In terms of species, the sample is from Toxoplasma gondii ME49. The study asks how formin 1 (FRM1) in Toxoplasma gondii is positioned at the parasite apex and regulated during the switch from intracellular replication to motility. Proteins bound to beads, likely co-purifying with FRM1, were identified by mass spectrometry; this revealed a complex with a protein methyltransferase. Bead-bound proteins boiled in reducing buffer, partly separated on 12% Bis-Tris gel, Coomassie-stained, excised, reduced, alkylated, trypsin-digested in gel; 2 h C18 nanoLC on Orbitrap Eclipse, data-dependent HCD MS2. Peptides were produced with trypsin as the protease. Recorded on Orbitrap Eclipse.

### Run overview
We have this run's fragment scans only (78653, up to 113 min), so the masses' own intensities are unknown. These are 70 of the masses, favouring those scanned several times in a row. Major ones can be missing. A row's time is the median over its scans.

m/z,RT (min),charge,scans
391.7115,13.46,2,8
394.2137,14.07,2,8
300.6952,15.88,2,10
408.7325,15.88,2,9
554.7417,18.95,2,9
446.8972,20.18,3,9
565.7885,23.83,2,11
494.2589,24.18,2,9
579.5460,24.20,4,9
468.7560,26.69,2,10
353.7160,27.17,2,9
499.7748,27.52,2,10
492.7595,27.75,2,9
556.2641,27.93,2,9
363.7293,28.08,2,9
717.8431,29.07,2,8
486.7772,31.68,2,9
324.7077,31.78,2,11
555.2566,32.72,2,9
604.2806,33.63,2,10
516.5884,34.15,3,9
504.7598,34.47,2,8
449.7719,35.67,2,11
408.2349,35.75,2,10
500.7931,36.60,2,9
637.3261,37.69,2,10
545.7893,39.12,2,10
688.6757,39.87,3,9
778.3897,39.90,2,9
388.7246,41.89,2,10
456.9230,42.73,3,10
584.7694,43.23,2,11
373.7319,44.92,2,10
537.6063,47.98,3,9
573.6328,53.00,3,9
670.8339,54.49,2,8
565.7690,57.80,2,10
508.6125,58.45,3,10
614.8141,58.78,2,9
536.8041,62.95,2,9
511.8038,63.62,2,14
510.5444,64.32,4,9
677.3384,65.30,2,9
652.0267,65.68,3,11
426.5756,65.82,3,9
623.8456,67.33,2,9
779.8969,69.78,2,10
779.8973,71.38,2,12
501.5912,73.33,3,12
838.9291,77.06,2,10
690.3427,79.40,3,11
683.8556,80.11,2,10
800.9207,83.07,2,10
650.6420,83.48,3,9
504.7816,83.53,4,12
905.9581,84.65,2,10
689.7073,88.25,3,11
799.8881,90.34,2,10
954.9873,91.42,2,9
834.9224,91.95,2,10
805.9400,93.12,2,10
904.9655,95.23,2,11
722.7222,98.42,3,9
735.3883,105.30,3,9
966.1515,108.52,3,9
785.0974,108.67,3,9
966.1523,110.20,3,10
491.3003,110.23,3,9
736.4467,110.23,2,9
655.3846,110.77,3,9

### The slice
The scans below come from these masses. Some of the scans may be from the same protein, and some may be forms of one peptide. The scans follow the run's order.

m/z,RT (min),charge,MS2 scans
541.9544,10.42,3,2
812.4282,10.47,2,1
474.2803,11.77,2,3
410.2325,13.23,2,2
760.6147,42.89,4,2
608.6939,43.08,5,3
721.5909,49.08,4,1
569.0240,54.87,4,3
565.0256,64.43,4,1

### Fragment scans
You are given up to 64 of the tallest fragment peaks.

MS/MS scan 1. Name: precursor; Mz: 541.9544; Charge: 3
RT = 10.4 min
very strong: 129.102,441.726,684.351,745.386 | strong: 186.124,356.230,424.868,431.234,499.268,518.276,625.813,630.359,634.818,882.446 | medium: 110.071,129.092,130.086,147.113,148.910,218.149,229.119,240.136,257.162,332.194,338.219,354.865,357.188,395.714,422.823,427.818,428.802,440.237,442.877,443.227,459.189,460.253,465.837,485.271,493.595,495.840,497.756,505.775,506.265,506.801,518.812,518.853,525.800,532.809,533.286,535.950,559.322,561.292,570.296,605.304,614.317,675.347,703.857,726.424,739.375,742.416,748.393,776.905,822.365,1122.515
First choice: AGKVEEKHDAVQGGAK (very high, 99%)
From: Regulator of chromosome condensation RCC1 (TGME49_213900, A0A125YSM6)
Annotation: 684.351 is y(13)++, 129.102 is y(1)-H2O, 745.386 is y(8), 441.726 is y(9)++, 518.276 is y(15)+++, 634.818 is y(12)++, 630.359 is y(7), 499.268 is y(14)+++, 625.813 is y(12)-H2O++, 882.446 is y(9), 186.124 is internal GK, 431.234 is b(8)-H2O++, 356.230 is b(4), 505.775 is y(10)++, 497.756 is b(9)++, 332.194 is y(4), 570.296 is y(11)++, 257.162 is b(3), 748.393 is y(14)++, 614.317 is b(6), 675.347 is b(13)++, 776.905 is y(15)++, 742.416 is b(7), 147.113 is y(1), 460.253 is y(5), 110.071 is H immonium, 130.086 is y(1)-NH3, 703.857 is b(14)++, 535.950 is parent-H2O+++, 559.322 is y(6), 485.271 is b(5), 338.219 is b(4)-H2O, 443.227 is y(5)-NH3, 561.292 is y(11)-H2O++, 218.149 is y(2), 739.375 is b(15)++, 440.237 is b(8)++, 240.136 is b(3)-NH3, 229.119 is internal VE

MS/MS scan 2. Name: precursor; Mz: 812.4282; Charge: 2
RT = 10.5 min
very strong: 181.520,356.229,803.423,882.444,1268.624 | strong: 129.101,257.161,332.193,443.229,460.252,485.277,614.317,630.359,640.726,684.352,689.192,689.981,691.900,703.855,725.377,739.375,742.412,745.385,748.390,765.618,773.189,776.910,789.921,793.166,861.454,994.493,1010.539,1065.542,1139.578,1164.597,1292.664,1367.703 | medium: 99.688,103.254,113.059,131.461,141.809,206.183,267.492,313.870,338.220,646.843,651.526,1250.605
The same neutral mass as scan 1, in a different charge state and at about the same time. Shared peaks include that scan's y(4), y(5), y(7), y(8), y(9), y(13)++, y(14)++ and y(15)++.
First choice: AGKVEEKHDAVQGGAK (very high, 99%)
From: Regulator of chromosome condensation RCC1 (TGME49_213900, A0A125YSM6)
Annotation: 882.444 is y(9), 1268.624 is y(12), 803.423 is parent-H2O++, 356.229 is b(4), 1010.539 is y(10), 748.390 is y(14)++, 739.375 is b(15)++, 745.385 is y(8), 1139.578 is y(11), 129.101 is y(1)-H2O, 332.193 is y(4), 1164.597 is b(11), 614.317 is b(6), 861.454 is b(8)-H2O, 460.252 is y(5), 630.359 is y(7), 1367.703 is y(13), 742.412 is b(7), 485.277 is b(5), 1292.664 is b(12), 684.352 is y(13)++, 776.910 is y(15)++, 994.493 is b(9), 703.855 is b(14)++, 257.161 is b(3), 725.377 is b(7)-NH3, 443.229 is y(5)-NH3, 1065.542 is b(10), 1250.605 is y(12)-H2O, 338.220 is b(4)-H2O

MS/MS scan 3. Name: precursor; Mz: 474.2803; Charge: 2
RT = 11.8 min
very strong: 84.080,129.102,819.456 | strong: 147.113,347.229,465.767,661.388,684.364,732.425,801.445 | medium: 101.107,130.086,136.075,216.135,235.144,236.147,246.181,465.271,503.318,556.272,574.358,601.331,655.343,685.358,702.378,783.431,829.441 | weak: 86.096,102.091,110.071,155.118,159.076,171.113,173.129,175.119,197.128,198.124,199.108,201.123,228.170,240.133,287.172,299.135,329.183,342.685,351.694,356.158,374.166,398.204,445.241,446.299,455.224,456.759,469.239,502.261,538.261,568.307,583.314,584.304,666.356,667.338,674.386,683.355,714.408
First choice: KSASAGVTVK (very high, 99%)
From: Regulator of chromosome condensation RCC1 (TGME49_213900, A0A125YSM6)
Annotation: 819.456 is y(9), 84.080 is K-NH3 immonium, 129.102 is y(1)-H2O, 732.425 is y(8), 147.113 is y(1), 465.767 is parent-NH3++, 661.388 is y(7), 684.364 is b(8)-H2O, 801.445 is b(9), 347.229 is y(3), 702.378 is b(8), 130.086 is y(1)-NH3, 465.271 is parent-H2O++, 601.331 is b(7), 246.181 is y(2), 503.318 is y(5), 574.358 is y(6), 101.107 is a(1), 685.358 is b(8)-NH3, 783.431 is b(9)-H2O, 216.135 is b(2), 445.241 is b(5), 502.261 is b(6), 198.124 is b(2)-H2O, 287.172 is b(3), 199.108 is b(2)-NH3, 342.685 is b(8)-H2O++, 329.183 is internal AGVT, 159.076 is internal SA, 351.694 is b(8)++, 173.129 is internal VT-CO, 674.386 is a(8), 714.408 is y(8)-H2O, 446.299 is y(4), 584.304 is b(7)-NH3, 201.123 is internal VT, 228.170 is y(2)-H2O

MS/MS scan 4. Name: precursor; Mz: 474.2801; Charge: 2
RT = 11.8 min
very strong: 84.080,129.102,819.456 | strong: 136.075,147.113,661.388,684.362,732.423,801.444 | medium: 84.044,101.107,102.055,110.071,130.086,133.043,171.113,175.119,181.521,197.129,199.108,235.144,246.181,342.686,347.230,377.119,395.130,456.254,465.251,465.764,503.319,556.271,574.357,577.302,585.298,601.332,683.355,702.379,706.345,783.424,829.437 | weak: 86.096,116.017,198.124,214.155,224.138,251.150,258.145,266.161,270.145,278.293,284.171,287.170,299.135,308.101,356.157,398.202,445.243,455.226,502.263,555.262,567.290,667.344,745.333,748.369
The same precursor as scan 3 and at about the same time. Recurring here: scan 3's y(1), y(2), y(3), y(5), y(6), y(7), y(8) and y(9).
First choice: KSASAGVTVK (very high, 99%)
From: Regulator of chromosome condensation RCC1 (TGME49_213900, A0A125YSM6)
Annotation: 819.456 is y(9), 84.080 is K-NH3 immonium, 129.102 is y(1)-H2O, 732.423 is y(8), 147.113 is y(1), 684.362 is b(8)-H2O, 661.388 is y(7), 801.444 is b(9), 702.379 is b(8), 347.230 is y(3), 465.764 is parent-NH3++, 130.086 is y(1)-NH3, 601.332 is b(7), 246.181 is y(2), 503.319 is y(5), 101.107 is a(1), 574.357 is y(6), 342.686 is b(8)-H2O++, 199.108 is b(2)-NH3, 445.243 is b(5), 502.263 is b(6), 198.124 is b(2)-H2O, 258.145 is internal GVT, 287.170 is b(3), 270.145 is b(3)-NH3

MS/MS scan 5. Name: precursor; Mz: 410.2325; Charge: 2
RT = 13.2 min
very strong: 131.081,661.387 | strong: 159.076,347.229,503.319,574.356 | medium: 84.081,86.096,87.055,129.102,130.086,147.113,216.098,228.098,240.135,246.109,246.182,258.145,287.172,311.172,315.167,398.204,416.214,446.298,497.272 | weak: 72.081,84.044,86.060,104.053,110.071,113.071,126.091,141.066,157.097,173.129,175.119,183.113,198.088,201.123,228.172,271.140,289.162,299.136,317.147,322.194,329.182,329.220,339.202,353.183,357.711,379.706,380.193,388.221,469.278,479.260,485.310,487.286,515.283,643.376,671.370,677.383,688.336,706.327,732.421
Compared with scan 4, this peptide measures about 128.10 Da lighter. The peaks in common include that scan's y(1), y(2), y(3), y(5), y(6), y(7) and y(8). Shifted by that mass: that scan's b(3) to 159.076 (b(2) here), b(5) to 317.147 (b(4) here).
First choice: SASAGVTVK (very high, 99%)
From: Regulator of chromosome condensation RCC1 (TGME49_213900, A0A125YSM6)
Annotation: 131.081 is a(2), 661.387 is y(7), 159.076 is b(2), 503.319 is y(5), 347.229 is y(3), 574.356 is y(6), 147.113 is y(1), 129.102 is y(1)-H2O, 246.182 is y(2), 228.098 is b(3)-H2O, 84.081 is K-NH3 immonium, 258.145 is internal GVT, 130.086 is y(1)-NH3, 216.098 is internal SAG, 240.135 is internal GVT-H2O, 246.109 is b(3), 446.298 is y(4), 315.167 is internal SAGV, 299.136 is b(4)-H2O, 732.421 is y(8), 72.081 is V immonium, 173.129 is internal VT-CO, 643.376 is y(7)-H2O, 201.123 is internal VT, 329.182 is internal AGVT, 141.066 is b(2)-H2O, 322.194 is y(7)-H2O++, 157.097 is internal GV, 183.113 is internal VT-H2O, 357.711 is y(8)-H2O++, 198.088 is internal SAG-H2O, 228.172 is y(2)-H2O, 317.147 is b(4), 329.220 is y(3)-H2O, 485.310 is y(5)-H2O

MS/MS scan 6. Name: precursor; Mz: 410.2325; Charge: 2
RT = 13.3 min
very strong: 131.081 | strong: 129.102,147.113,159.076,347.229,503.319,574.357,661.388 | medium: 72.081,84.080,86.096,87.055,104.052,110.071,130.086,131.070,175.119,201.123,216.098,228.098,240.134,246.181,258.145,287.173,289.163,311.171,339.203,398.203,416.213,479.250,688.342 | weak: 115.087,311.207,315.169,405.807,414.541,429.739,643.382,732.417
The same precursor as scan 5 and at about the same time. Shared peaks include that scan's b(2), y(1), y(2), y(3), y(5), y(6) and y(7).
First choice: SASAGVTVK (very high, 99%)
From: Regulator of chromosome condensation RCC1 (TGME49_213900, A0A125YSM6)
Annotation: 131.081 is a(2), 661.388 is y(7), 159.076 is b(2), 503.319 is y(5), 129.102 is y(1)-H2O, 347.229 is y(3), 574.357 is y(6), 147.113 is y(1), 84.080 is K-NH3 immonium, 246.181 is y(2), 258.145 is internal GVT, 228.098 is b(3)-H2O, 130.086 is y(1)-NH3, 72.081 is V immonium, 201.123 is internal VT, 240.134 is internal GVT-H2O, 216.098 is internal SAG, 315.169 is internal SAGV, 643.382 is y(7)-H2O

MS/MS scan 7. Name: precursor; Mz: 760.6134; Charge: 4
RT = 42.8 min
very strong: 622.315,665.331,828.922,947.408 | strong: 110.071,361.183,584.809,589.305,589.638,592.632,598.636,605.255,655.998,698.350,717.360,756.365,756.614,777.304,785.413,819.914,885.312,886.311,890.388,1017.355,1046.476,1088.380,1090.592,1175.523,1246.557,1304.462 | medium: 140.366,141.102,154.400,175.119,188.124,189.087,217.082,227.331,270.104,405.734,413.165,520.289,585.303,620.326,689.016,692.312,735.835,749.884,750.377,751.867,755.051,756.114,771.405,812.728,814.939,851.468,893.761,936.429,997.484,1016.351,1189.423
First choice: RRPSALETGAEATTGASHAEVGLGDEDGER (very high, 99%)
From: Regulator of chromosome condensation RCC1 (TGME49_213900, A0A125YSM6)
Annotation: 665.331 is b(20)+++, 947.408 is y(9), 828.922 is b(17)++, 622.315 is b(19)+++, 1246.557 is y(12), 819.914 is b(17)-H2O++, 1046.476 is y(10), 598.636 is b(18)+++, 777.304 is y(7), 1175.523 is y(11), 361.183 is y(3), 756.365 is parent-NH3++++, 717.360 is b(22)+++, 698.350 is b(21)+++, 110.071 is H immonium, 584.809 is b(11)++, 785.413 is b(16)++, 890.388 is y(8), 605.255 is y(5), 756.614 is parent-NH3++++ isotope, 175.119 is y(1), 756.114 is parent-H2O++++, 692.312 is y(13)++, 749.884 is b(15)++, 997.484 is b(20)++, 735.835 is y(14)++, 405.734 is b(7)++, 893.761 is b(27)+++, 620.326 is b(12)++, 936.429 is y(19)++, 520.289 is b(10)++, 755.051 is b(23)+++

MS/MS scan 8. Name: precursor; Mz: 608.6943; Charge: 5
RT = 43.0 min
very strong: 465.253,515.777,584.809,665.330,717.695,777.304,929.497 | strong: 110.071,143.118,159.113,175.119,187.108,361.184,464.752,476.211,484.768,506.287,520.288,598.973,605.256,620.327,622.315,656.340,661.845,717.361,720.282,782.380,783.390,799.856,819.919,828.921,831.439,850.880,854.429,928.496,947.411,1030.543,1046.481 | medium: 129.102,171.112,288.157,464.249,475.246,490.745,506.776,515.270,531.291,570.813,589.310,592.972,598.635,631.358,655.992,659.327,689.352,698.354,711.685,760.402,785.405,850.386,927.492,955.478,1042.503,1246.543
Same neutral mass as scan 7, in a different charge state and at about the same time. Shared peaks include scan 7's b(21)+++, b(22)+++, y(1), y(3), y(5), y(7), y(9) and y(10).
First choice: RRPSALETGAEATTGASHAEVGLGDEDGER (very high, 99%)
From: Regulator of chromosome condensation RCC1 (TGME49_213900, A0A125YSM6)
Annotation: 584.809 is b(11)++, 777.304 is y(7), 717.695 is b(22)+++ isotope, 665.330 is b(20)+++, 520.288 is b(10)++, 361.184 is y(3), 717.361 is b(22)+++, 620.327 is b(12)++, 605.256 is y(5), 476.211 is y(4), 622.315 is b(19)+++, 484.768 is b(9)++, 947.411 is y(9), 175.119 is y(1), 720.282 is y(6), 828.921 is b(17)++, 819.919 is b(17)-H2O++, 850.880 is y(17)++ isotope, 598.973 is b(18)+++ isotope, 110.071 is H immonium, 799.856 is y(16)++, 661.845 is b(13)-H2O++, 143.118 is internal GL-CO, 1046.481 is y(10), 598.635 is b(18)+++, 850.386 is y(17)++, 171.112 is internal GL, 785.405 is b(16)++, 698.354 is b(21)+++

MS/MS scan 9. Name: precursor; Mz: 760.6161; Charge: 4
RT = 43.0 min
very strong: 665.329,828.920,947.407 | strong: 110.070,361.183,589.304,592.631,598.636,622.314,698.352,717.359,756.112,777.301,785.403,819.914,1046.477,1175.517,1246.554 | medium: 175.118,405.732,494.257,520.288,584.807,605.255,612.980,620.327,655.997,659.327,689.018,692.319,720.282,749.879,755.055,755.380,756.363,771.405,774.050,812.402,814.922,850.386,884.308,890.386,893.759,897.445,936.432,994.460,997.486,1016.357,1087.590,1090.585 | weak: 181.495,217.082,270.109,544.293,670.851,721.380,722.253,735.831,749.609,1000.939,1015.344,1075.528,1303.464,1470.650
The same neutral mass as scan 8, at another charge and at about the same time. Recurring here: that scan's y(1), y(3), y(5), y(6), y(7), y(9), y(10) and y(17)++.
First choice: RRPSALETGAEATTGASHAEVGLGDEDGER (very high, 99%)
From: Regulator of chromosome condensation RCC1 (TGME49_213900, A0A125YSM6)
Annotation: 665.329 is b(20)+++, 947.407 is y(9), 828.920 is b(17)++, 622.314 is b(19)+++, 717.359 is b(22)+++, 1046.477 is y(10), 1246.554 is y(12), 698.352 is b(21)+++, 1175.517 is y(11), 598.636 is b(18)+++, 819.914 is b(17)-H2O++, 777.301 is y(7), 756.112 is parent-H2O++++, 361.183 is y(3), 785.403 is b(16)++, 110.070 is H immonium, 756.363 is parent-NH3++++, 584.807 is b(11)++, 897.445 is b(18)++, 605.255 is y(5), 890.386 is y(8), 749.879 is b(15)++, 405.732 is b(7)++, 812.402 is b(25)+++, 893.759 is b(27)+++, 755.055 is b(23)+++, 692.319 is y(13)++, 720.282 is y(6), 997.486 is b(20)++, 520.288 is b(10)++, 175.118 is y(1), 620.327 is b(12)++, 850.386 is y(17)++, 936.432 is y(19)++, 670.851 is b(13)++, 721.380 is b(14)++, 735.831 is y(14)++, 1075.528 is b(22)++, 1000.939 is y(20)++, 1470.650 is y(14)

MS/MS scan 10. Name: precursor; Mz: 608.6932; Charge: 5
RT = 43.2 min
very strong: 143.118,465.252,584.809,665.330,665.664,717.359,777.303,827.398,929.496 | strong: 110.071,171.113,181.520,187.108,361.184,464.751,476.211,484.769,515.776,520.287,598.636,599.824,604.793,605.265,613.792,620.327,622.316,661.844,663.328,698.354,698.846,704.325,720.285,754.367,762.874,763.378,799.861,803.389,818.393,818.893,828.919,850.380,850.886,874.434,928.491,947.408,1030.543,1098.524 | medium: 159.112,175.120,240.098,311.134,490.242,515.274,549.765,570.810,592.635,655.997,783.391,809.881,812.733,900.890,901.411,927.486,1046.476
The same neutral mass as scan 7, at another charge and at about the same time. Shared peaks include that scan's b(20)+++, b(21)+++, b(22)+++, y(1), y(3), y(7), y(9) and y(10).
First choice: RRPSALETGAEATTGASHAEVGLGDEDGER (very high, 99%)
From: Regulator of chromosome condensation RCC1 (TGME49_213900, A0A125YSM6)
Annotation: 584.809 is b(11)++, 665.664 is b(20)+++ isotope, 777.303 is y(7), 717.359 is b(22)+++, 665.330 is b(20)+++, 620.327 is b(12)++, 520.287 is b(10)++, 361.184 is y(3), 622.316 is b(19)+++, 850.886 is y(17)++ isotope, 476.211 is y(4), 484.769 is b(9)++, 720.285 is y(6), 850.380 is y(17)++, 947.408 is y(9), 828.919 is b(17)++, 799.861 is y(16)++, 698.354 is b(21)+++, 598.636 is b(18)+++, 661.844 is b(13)-H2O++, 110.071 is H immonium, 175.120 is y(1), 1046.476 is y(10)

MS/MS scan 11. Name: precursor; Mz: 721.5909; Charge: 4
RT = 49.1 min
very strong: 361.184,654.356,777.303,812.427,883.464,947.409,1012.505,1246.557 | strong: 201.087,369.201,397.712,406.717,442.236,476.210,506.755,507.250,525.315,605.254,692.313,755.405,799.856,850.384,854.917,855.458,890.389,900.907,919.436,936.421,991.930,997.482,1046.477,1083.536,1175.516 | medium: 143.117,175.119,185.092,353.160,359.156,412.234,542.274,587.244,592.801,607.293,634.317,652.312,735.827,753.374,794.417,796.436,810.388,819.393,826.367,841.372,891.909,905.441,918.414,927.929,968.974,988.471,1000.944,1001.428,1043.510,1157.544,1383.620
Compared with scan 7, the neutral mass is about 156.09 Da lighter. Shared peaks include that scan's y(8), y(9), y(10), y(11), y(12), y(13)++, y(14)++ and y(19)++. Moved by the same mass, divided by the ion's charge: scan 7's b(10)++ to 442.236 (b(9)++ here), b(11)++ to 506.755 (b(10)++ here), b(12)++ to 542.274 (b(11)++ here), b(20)++ to 919.436 (b(19)++ here).
First choice: RPSALETGAEATTGASHAEVGLGDEDGER (very high, 99%)
From: Regulator of chromosome condensation RCC1 (TGME49_213900, A0A125YSM6)
Annotation: 947.409 is y(9), 777.303 is y(7), 812.427 is b(8), 883.464 is b(9), 1012.505 is b(10), 1246.557 is y(12), 654.356 is b(6), 361.184 is y(3), 850.384 is y(17)++, 900.907 is y(18)++, 799.856 is y(16)++, 919.436 is b(19)++, 1175.516 is y(11), 936.421 is y(19)++, 1046.477 is y(10), 397.712 is b(8)-H2O++, 997.482 is b(21)++, 605.254 is y(5), 525.315 is b(5), 369.201 is b(7)-H2O++, 506.755 is b(10)++, 755.405 is b(7), 890.389 is y(8), 692.313 is y(13)++, 442.236 is b(9)++, 1083.536 is b(11), 991.930 is y(20)-H2O++, 476.210 is y(4), 854.917 is b(18)++, 406.717 is b(8)++, 201.087 is internal AE, 968.974 is b(20)++, 891.909 is y(18)-H2O++, 1000.944 is y(20)++, 810.388 is b(17)-H2O++, 175.119 is y(1), 185.092 is internal PS, 841.372 is y(17)-H2O++, 634.317 is b(13)-H2O++, 587.244 is y(5)-H2O, 735.827 is y(14)++, 819.393 is b(17)++, 1383.620 is y(13), 988.471 is b(21)-H2O++, 592.801 is b(12)++, 542.274 is b(11)++, 359.156 is internal ETGA, 794.417 is b(8)-H2O, 412.234 is b(4)

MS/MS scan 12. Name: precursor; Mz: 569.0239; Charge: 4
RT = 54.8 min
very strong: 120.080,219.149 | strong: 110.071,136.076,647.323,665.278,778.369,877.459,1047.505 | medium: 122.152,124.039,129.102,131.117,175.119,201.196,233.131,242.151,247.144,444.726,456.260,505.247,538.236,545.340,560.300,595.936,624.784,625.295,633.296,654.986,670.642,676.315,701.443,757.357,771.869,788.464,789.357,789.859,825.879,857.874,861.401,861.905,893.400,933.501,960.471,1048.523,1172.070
First choice: FVLQAHGGSQHSM(ox)VLC(cam)WSGR (high, 90%)
From: Regulator of chromosome condensation RCC1 (TGME49_213900, A0A125YSM6)
Annotation: 120.080 is F immonium, 219.149 is a(2), 110.071 is H immonium, 778.369 is y(6), 665.278 is y(5), 1047.505 is y(9)-CH4SO, 676.315 is y(18)+++, 857.874 is y(15)++, 960.471 is y(8)-CH4SO, 757.357 is y(14)-CH4SO++, 242.151 is internal LQ, 893.400 is y(16)++, 861.905 is y(16)-CH4SO++ isotope, 789.859 is y(14)++ isotope, 247.144 is b(2), 825.879 is y(15)-CH4SO++, 595.936 is y(16)+++, 861.401 is y(16)-CH4SO++, 175.119 is y(1), 624.784 is y(10)++, 789.357 is y(14)++, 505.247 is y(4)

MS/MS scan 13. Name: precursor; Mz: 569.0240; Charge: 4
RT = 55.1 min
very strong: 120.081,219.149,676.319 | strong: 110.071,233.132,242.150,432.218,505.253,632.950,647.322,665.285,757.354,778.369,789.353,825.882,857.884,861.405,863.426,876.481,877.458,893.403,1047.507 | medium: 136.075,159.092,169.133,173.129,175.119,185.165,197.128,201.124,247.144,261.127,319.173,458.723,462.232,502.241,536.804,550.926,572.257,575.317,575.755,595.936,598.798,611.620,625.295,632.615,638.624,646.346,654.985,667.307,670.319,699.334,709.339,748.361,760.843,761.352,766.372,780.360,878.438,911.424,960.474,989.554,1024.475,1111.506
Same precursor as scan 12 and at about the same time. The peaks in common include scan 12's y(4), y(5), y(6), y(14)++, y(15)++, y(16)++, y(16)+++ and y(18)+++.
First choice: FVLQAHGGSQHSM(ox)VLC(cam)WSGR (very high, 99%)
From: Regulator of chromosome condensation RCC1 (TGME49_213900, A0A125YSM6)
Annotation: 120.081 is F immonium, 219.149 is a(2), 676.319 is y(18)+++, 665.285 is y(5), 778.369 is y(6), 789.353 is y(14)++, 893.403 is y(16)++, 857.884 is y(15)++, 1047.507 is y(9)-CH4SO, 505.253 is y(4), 825.882 is y(15)-CH4SO++, 757.354 is y(14)-CH4SO++, 861.405 is y(16)-CH4SO++, 110.071 is H immonium, 242.150 is internal LQ, 960.474 is y(8)-CH4SO, 595.936 is y(16)+++, 1111.506 is y(9), 247.144 is b(2), 748.361 is b(14)++, 572.257 is y(15)+++, 709.339 is y(19)+++, 175.119 is y(1), 1024.475 is y(8), 159.092 is W immonium, 638.624 is y(17)+++, 319.173 is y(3), 760.843 is y(13)++

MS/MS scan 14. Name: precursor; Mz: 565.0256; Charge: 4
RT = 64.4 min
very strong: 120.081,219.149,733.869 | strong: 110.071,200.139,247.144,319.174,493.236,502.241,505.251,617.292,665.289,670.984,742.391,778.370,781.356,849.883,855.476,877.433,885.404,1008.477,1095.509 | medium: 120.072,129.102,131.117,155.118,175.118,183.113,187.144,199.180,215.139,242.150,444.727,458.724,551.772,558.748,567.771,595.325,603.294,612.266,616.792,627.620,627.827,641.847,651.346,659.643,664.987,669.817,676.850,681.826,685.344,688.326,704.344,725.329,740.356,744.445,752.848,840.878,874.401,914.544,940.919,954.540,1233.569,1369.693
Against scan 12, the neutral mass is about 15.99 Da lighter. Recurring here: scan 12's b(2), y(1), y(4), y(5) and y(6). Shifted by that mass, divided by the ion's charge: scan 12's y(10)++ to 616.792, y(14)++ to 781.356, y(15)++ to 849.883, y(16)++ to 885.404, y(18)+++ to 670.984.
First choice: FVLQAHGGSQHSMVLC(cam)WSGR (very high, 99%)
From: Regulator of chromosome condensation RCC1 (TGME49_213900, A0A125YSM6)
Annotation: 120.081 is F immonium, 219.149 is a(2), 778.370 is y(6), 1095.509 is y(9), 877.433 is y(7), 665.289 is y(5), 781.356 is y(14)++, 885.404 is y(16)++, 505.251 is y(4), 1008.477 is y(8), 502.241 is y(13)+++, 849.883 is y(15)++, 110.071 is H immonium, 670.984 is y(18)+++, 247.144 is b(2), 319.174 is y(3), 242.150 is internal LQ, 740.356 is b(14)++, 752.848 is y(13)++, 616.792 is y(10)++, 840.878 is y(15)-H2O++, 940.919 is y(17)-NH3++, 681.826 is b(13)-H2O++, 175.118 is y(1)
Probably co-isolated: NLPDDGQVIFEYRK/3 at m/z 565.29, with 595.325 is y(4), 612.266 is b(6), 742.391 is y(5), 855.476 is y(6), 954.540 is y(7)

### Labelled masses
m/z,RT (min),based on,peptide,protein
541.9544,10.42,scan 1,AGKVEEKHDAVQGGAK,Regulator of chromosome condensation RCC1 (A0A125YSM6)
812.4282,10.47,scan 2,AGKVEEKHDAVQGGAK,Regulator of chromosome condensation RCC1 (A0A125YSM6)
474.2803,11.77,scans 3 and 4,KSASAGVTVK,Regulator of chromosome condensation RCC1 (A0A125YSM6)
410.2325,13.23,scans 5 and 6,SASAGVTVK,Regulator of chromosome condensation RCC1 (A0A125YSM6)
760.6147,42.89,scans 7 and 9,RRPSALETGAEATTGASHAEVGLGDEDGER,Regulator of chromosome condensation RCC1 (A0A125YSM6)
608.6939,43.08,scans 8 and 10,RRPSALETGAEATTGASHAEVGLGDEDGER,Regulator of chromosome condensation RCC1 (A0A125YSM6)
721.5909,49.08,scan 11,RPSALETGAEATTGASHAEVGLGDEDGER,Regulator of chromosome condensation RCC1 (A0A125YSM6)
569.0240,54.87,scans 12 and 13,FVLQAHGGSQHSM(ox)VLC(cam)WSGR,Regulator of chromosome condensation RCC1 (A0A125YSM6)
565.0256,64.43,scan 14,FVLQAHGGSQHSMVLC(cam)WSGR,Regulator of chromosome condensation RCC1 (A0A125YSM6)

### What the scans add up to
- Scans 1, 2, 3, 4, 5, 6, 7, 8, 9, 10, 11, 12, 13 and 14: 6 peptides of Regulator of chromosome condensation RCC1 (TGME49_213900, A0A125YSM6). These scans cover residues 780-799, 838-867, 885-900 and 1114-1123 of its 1155 residues.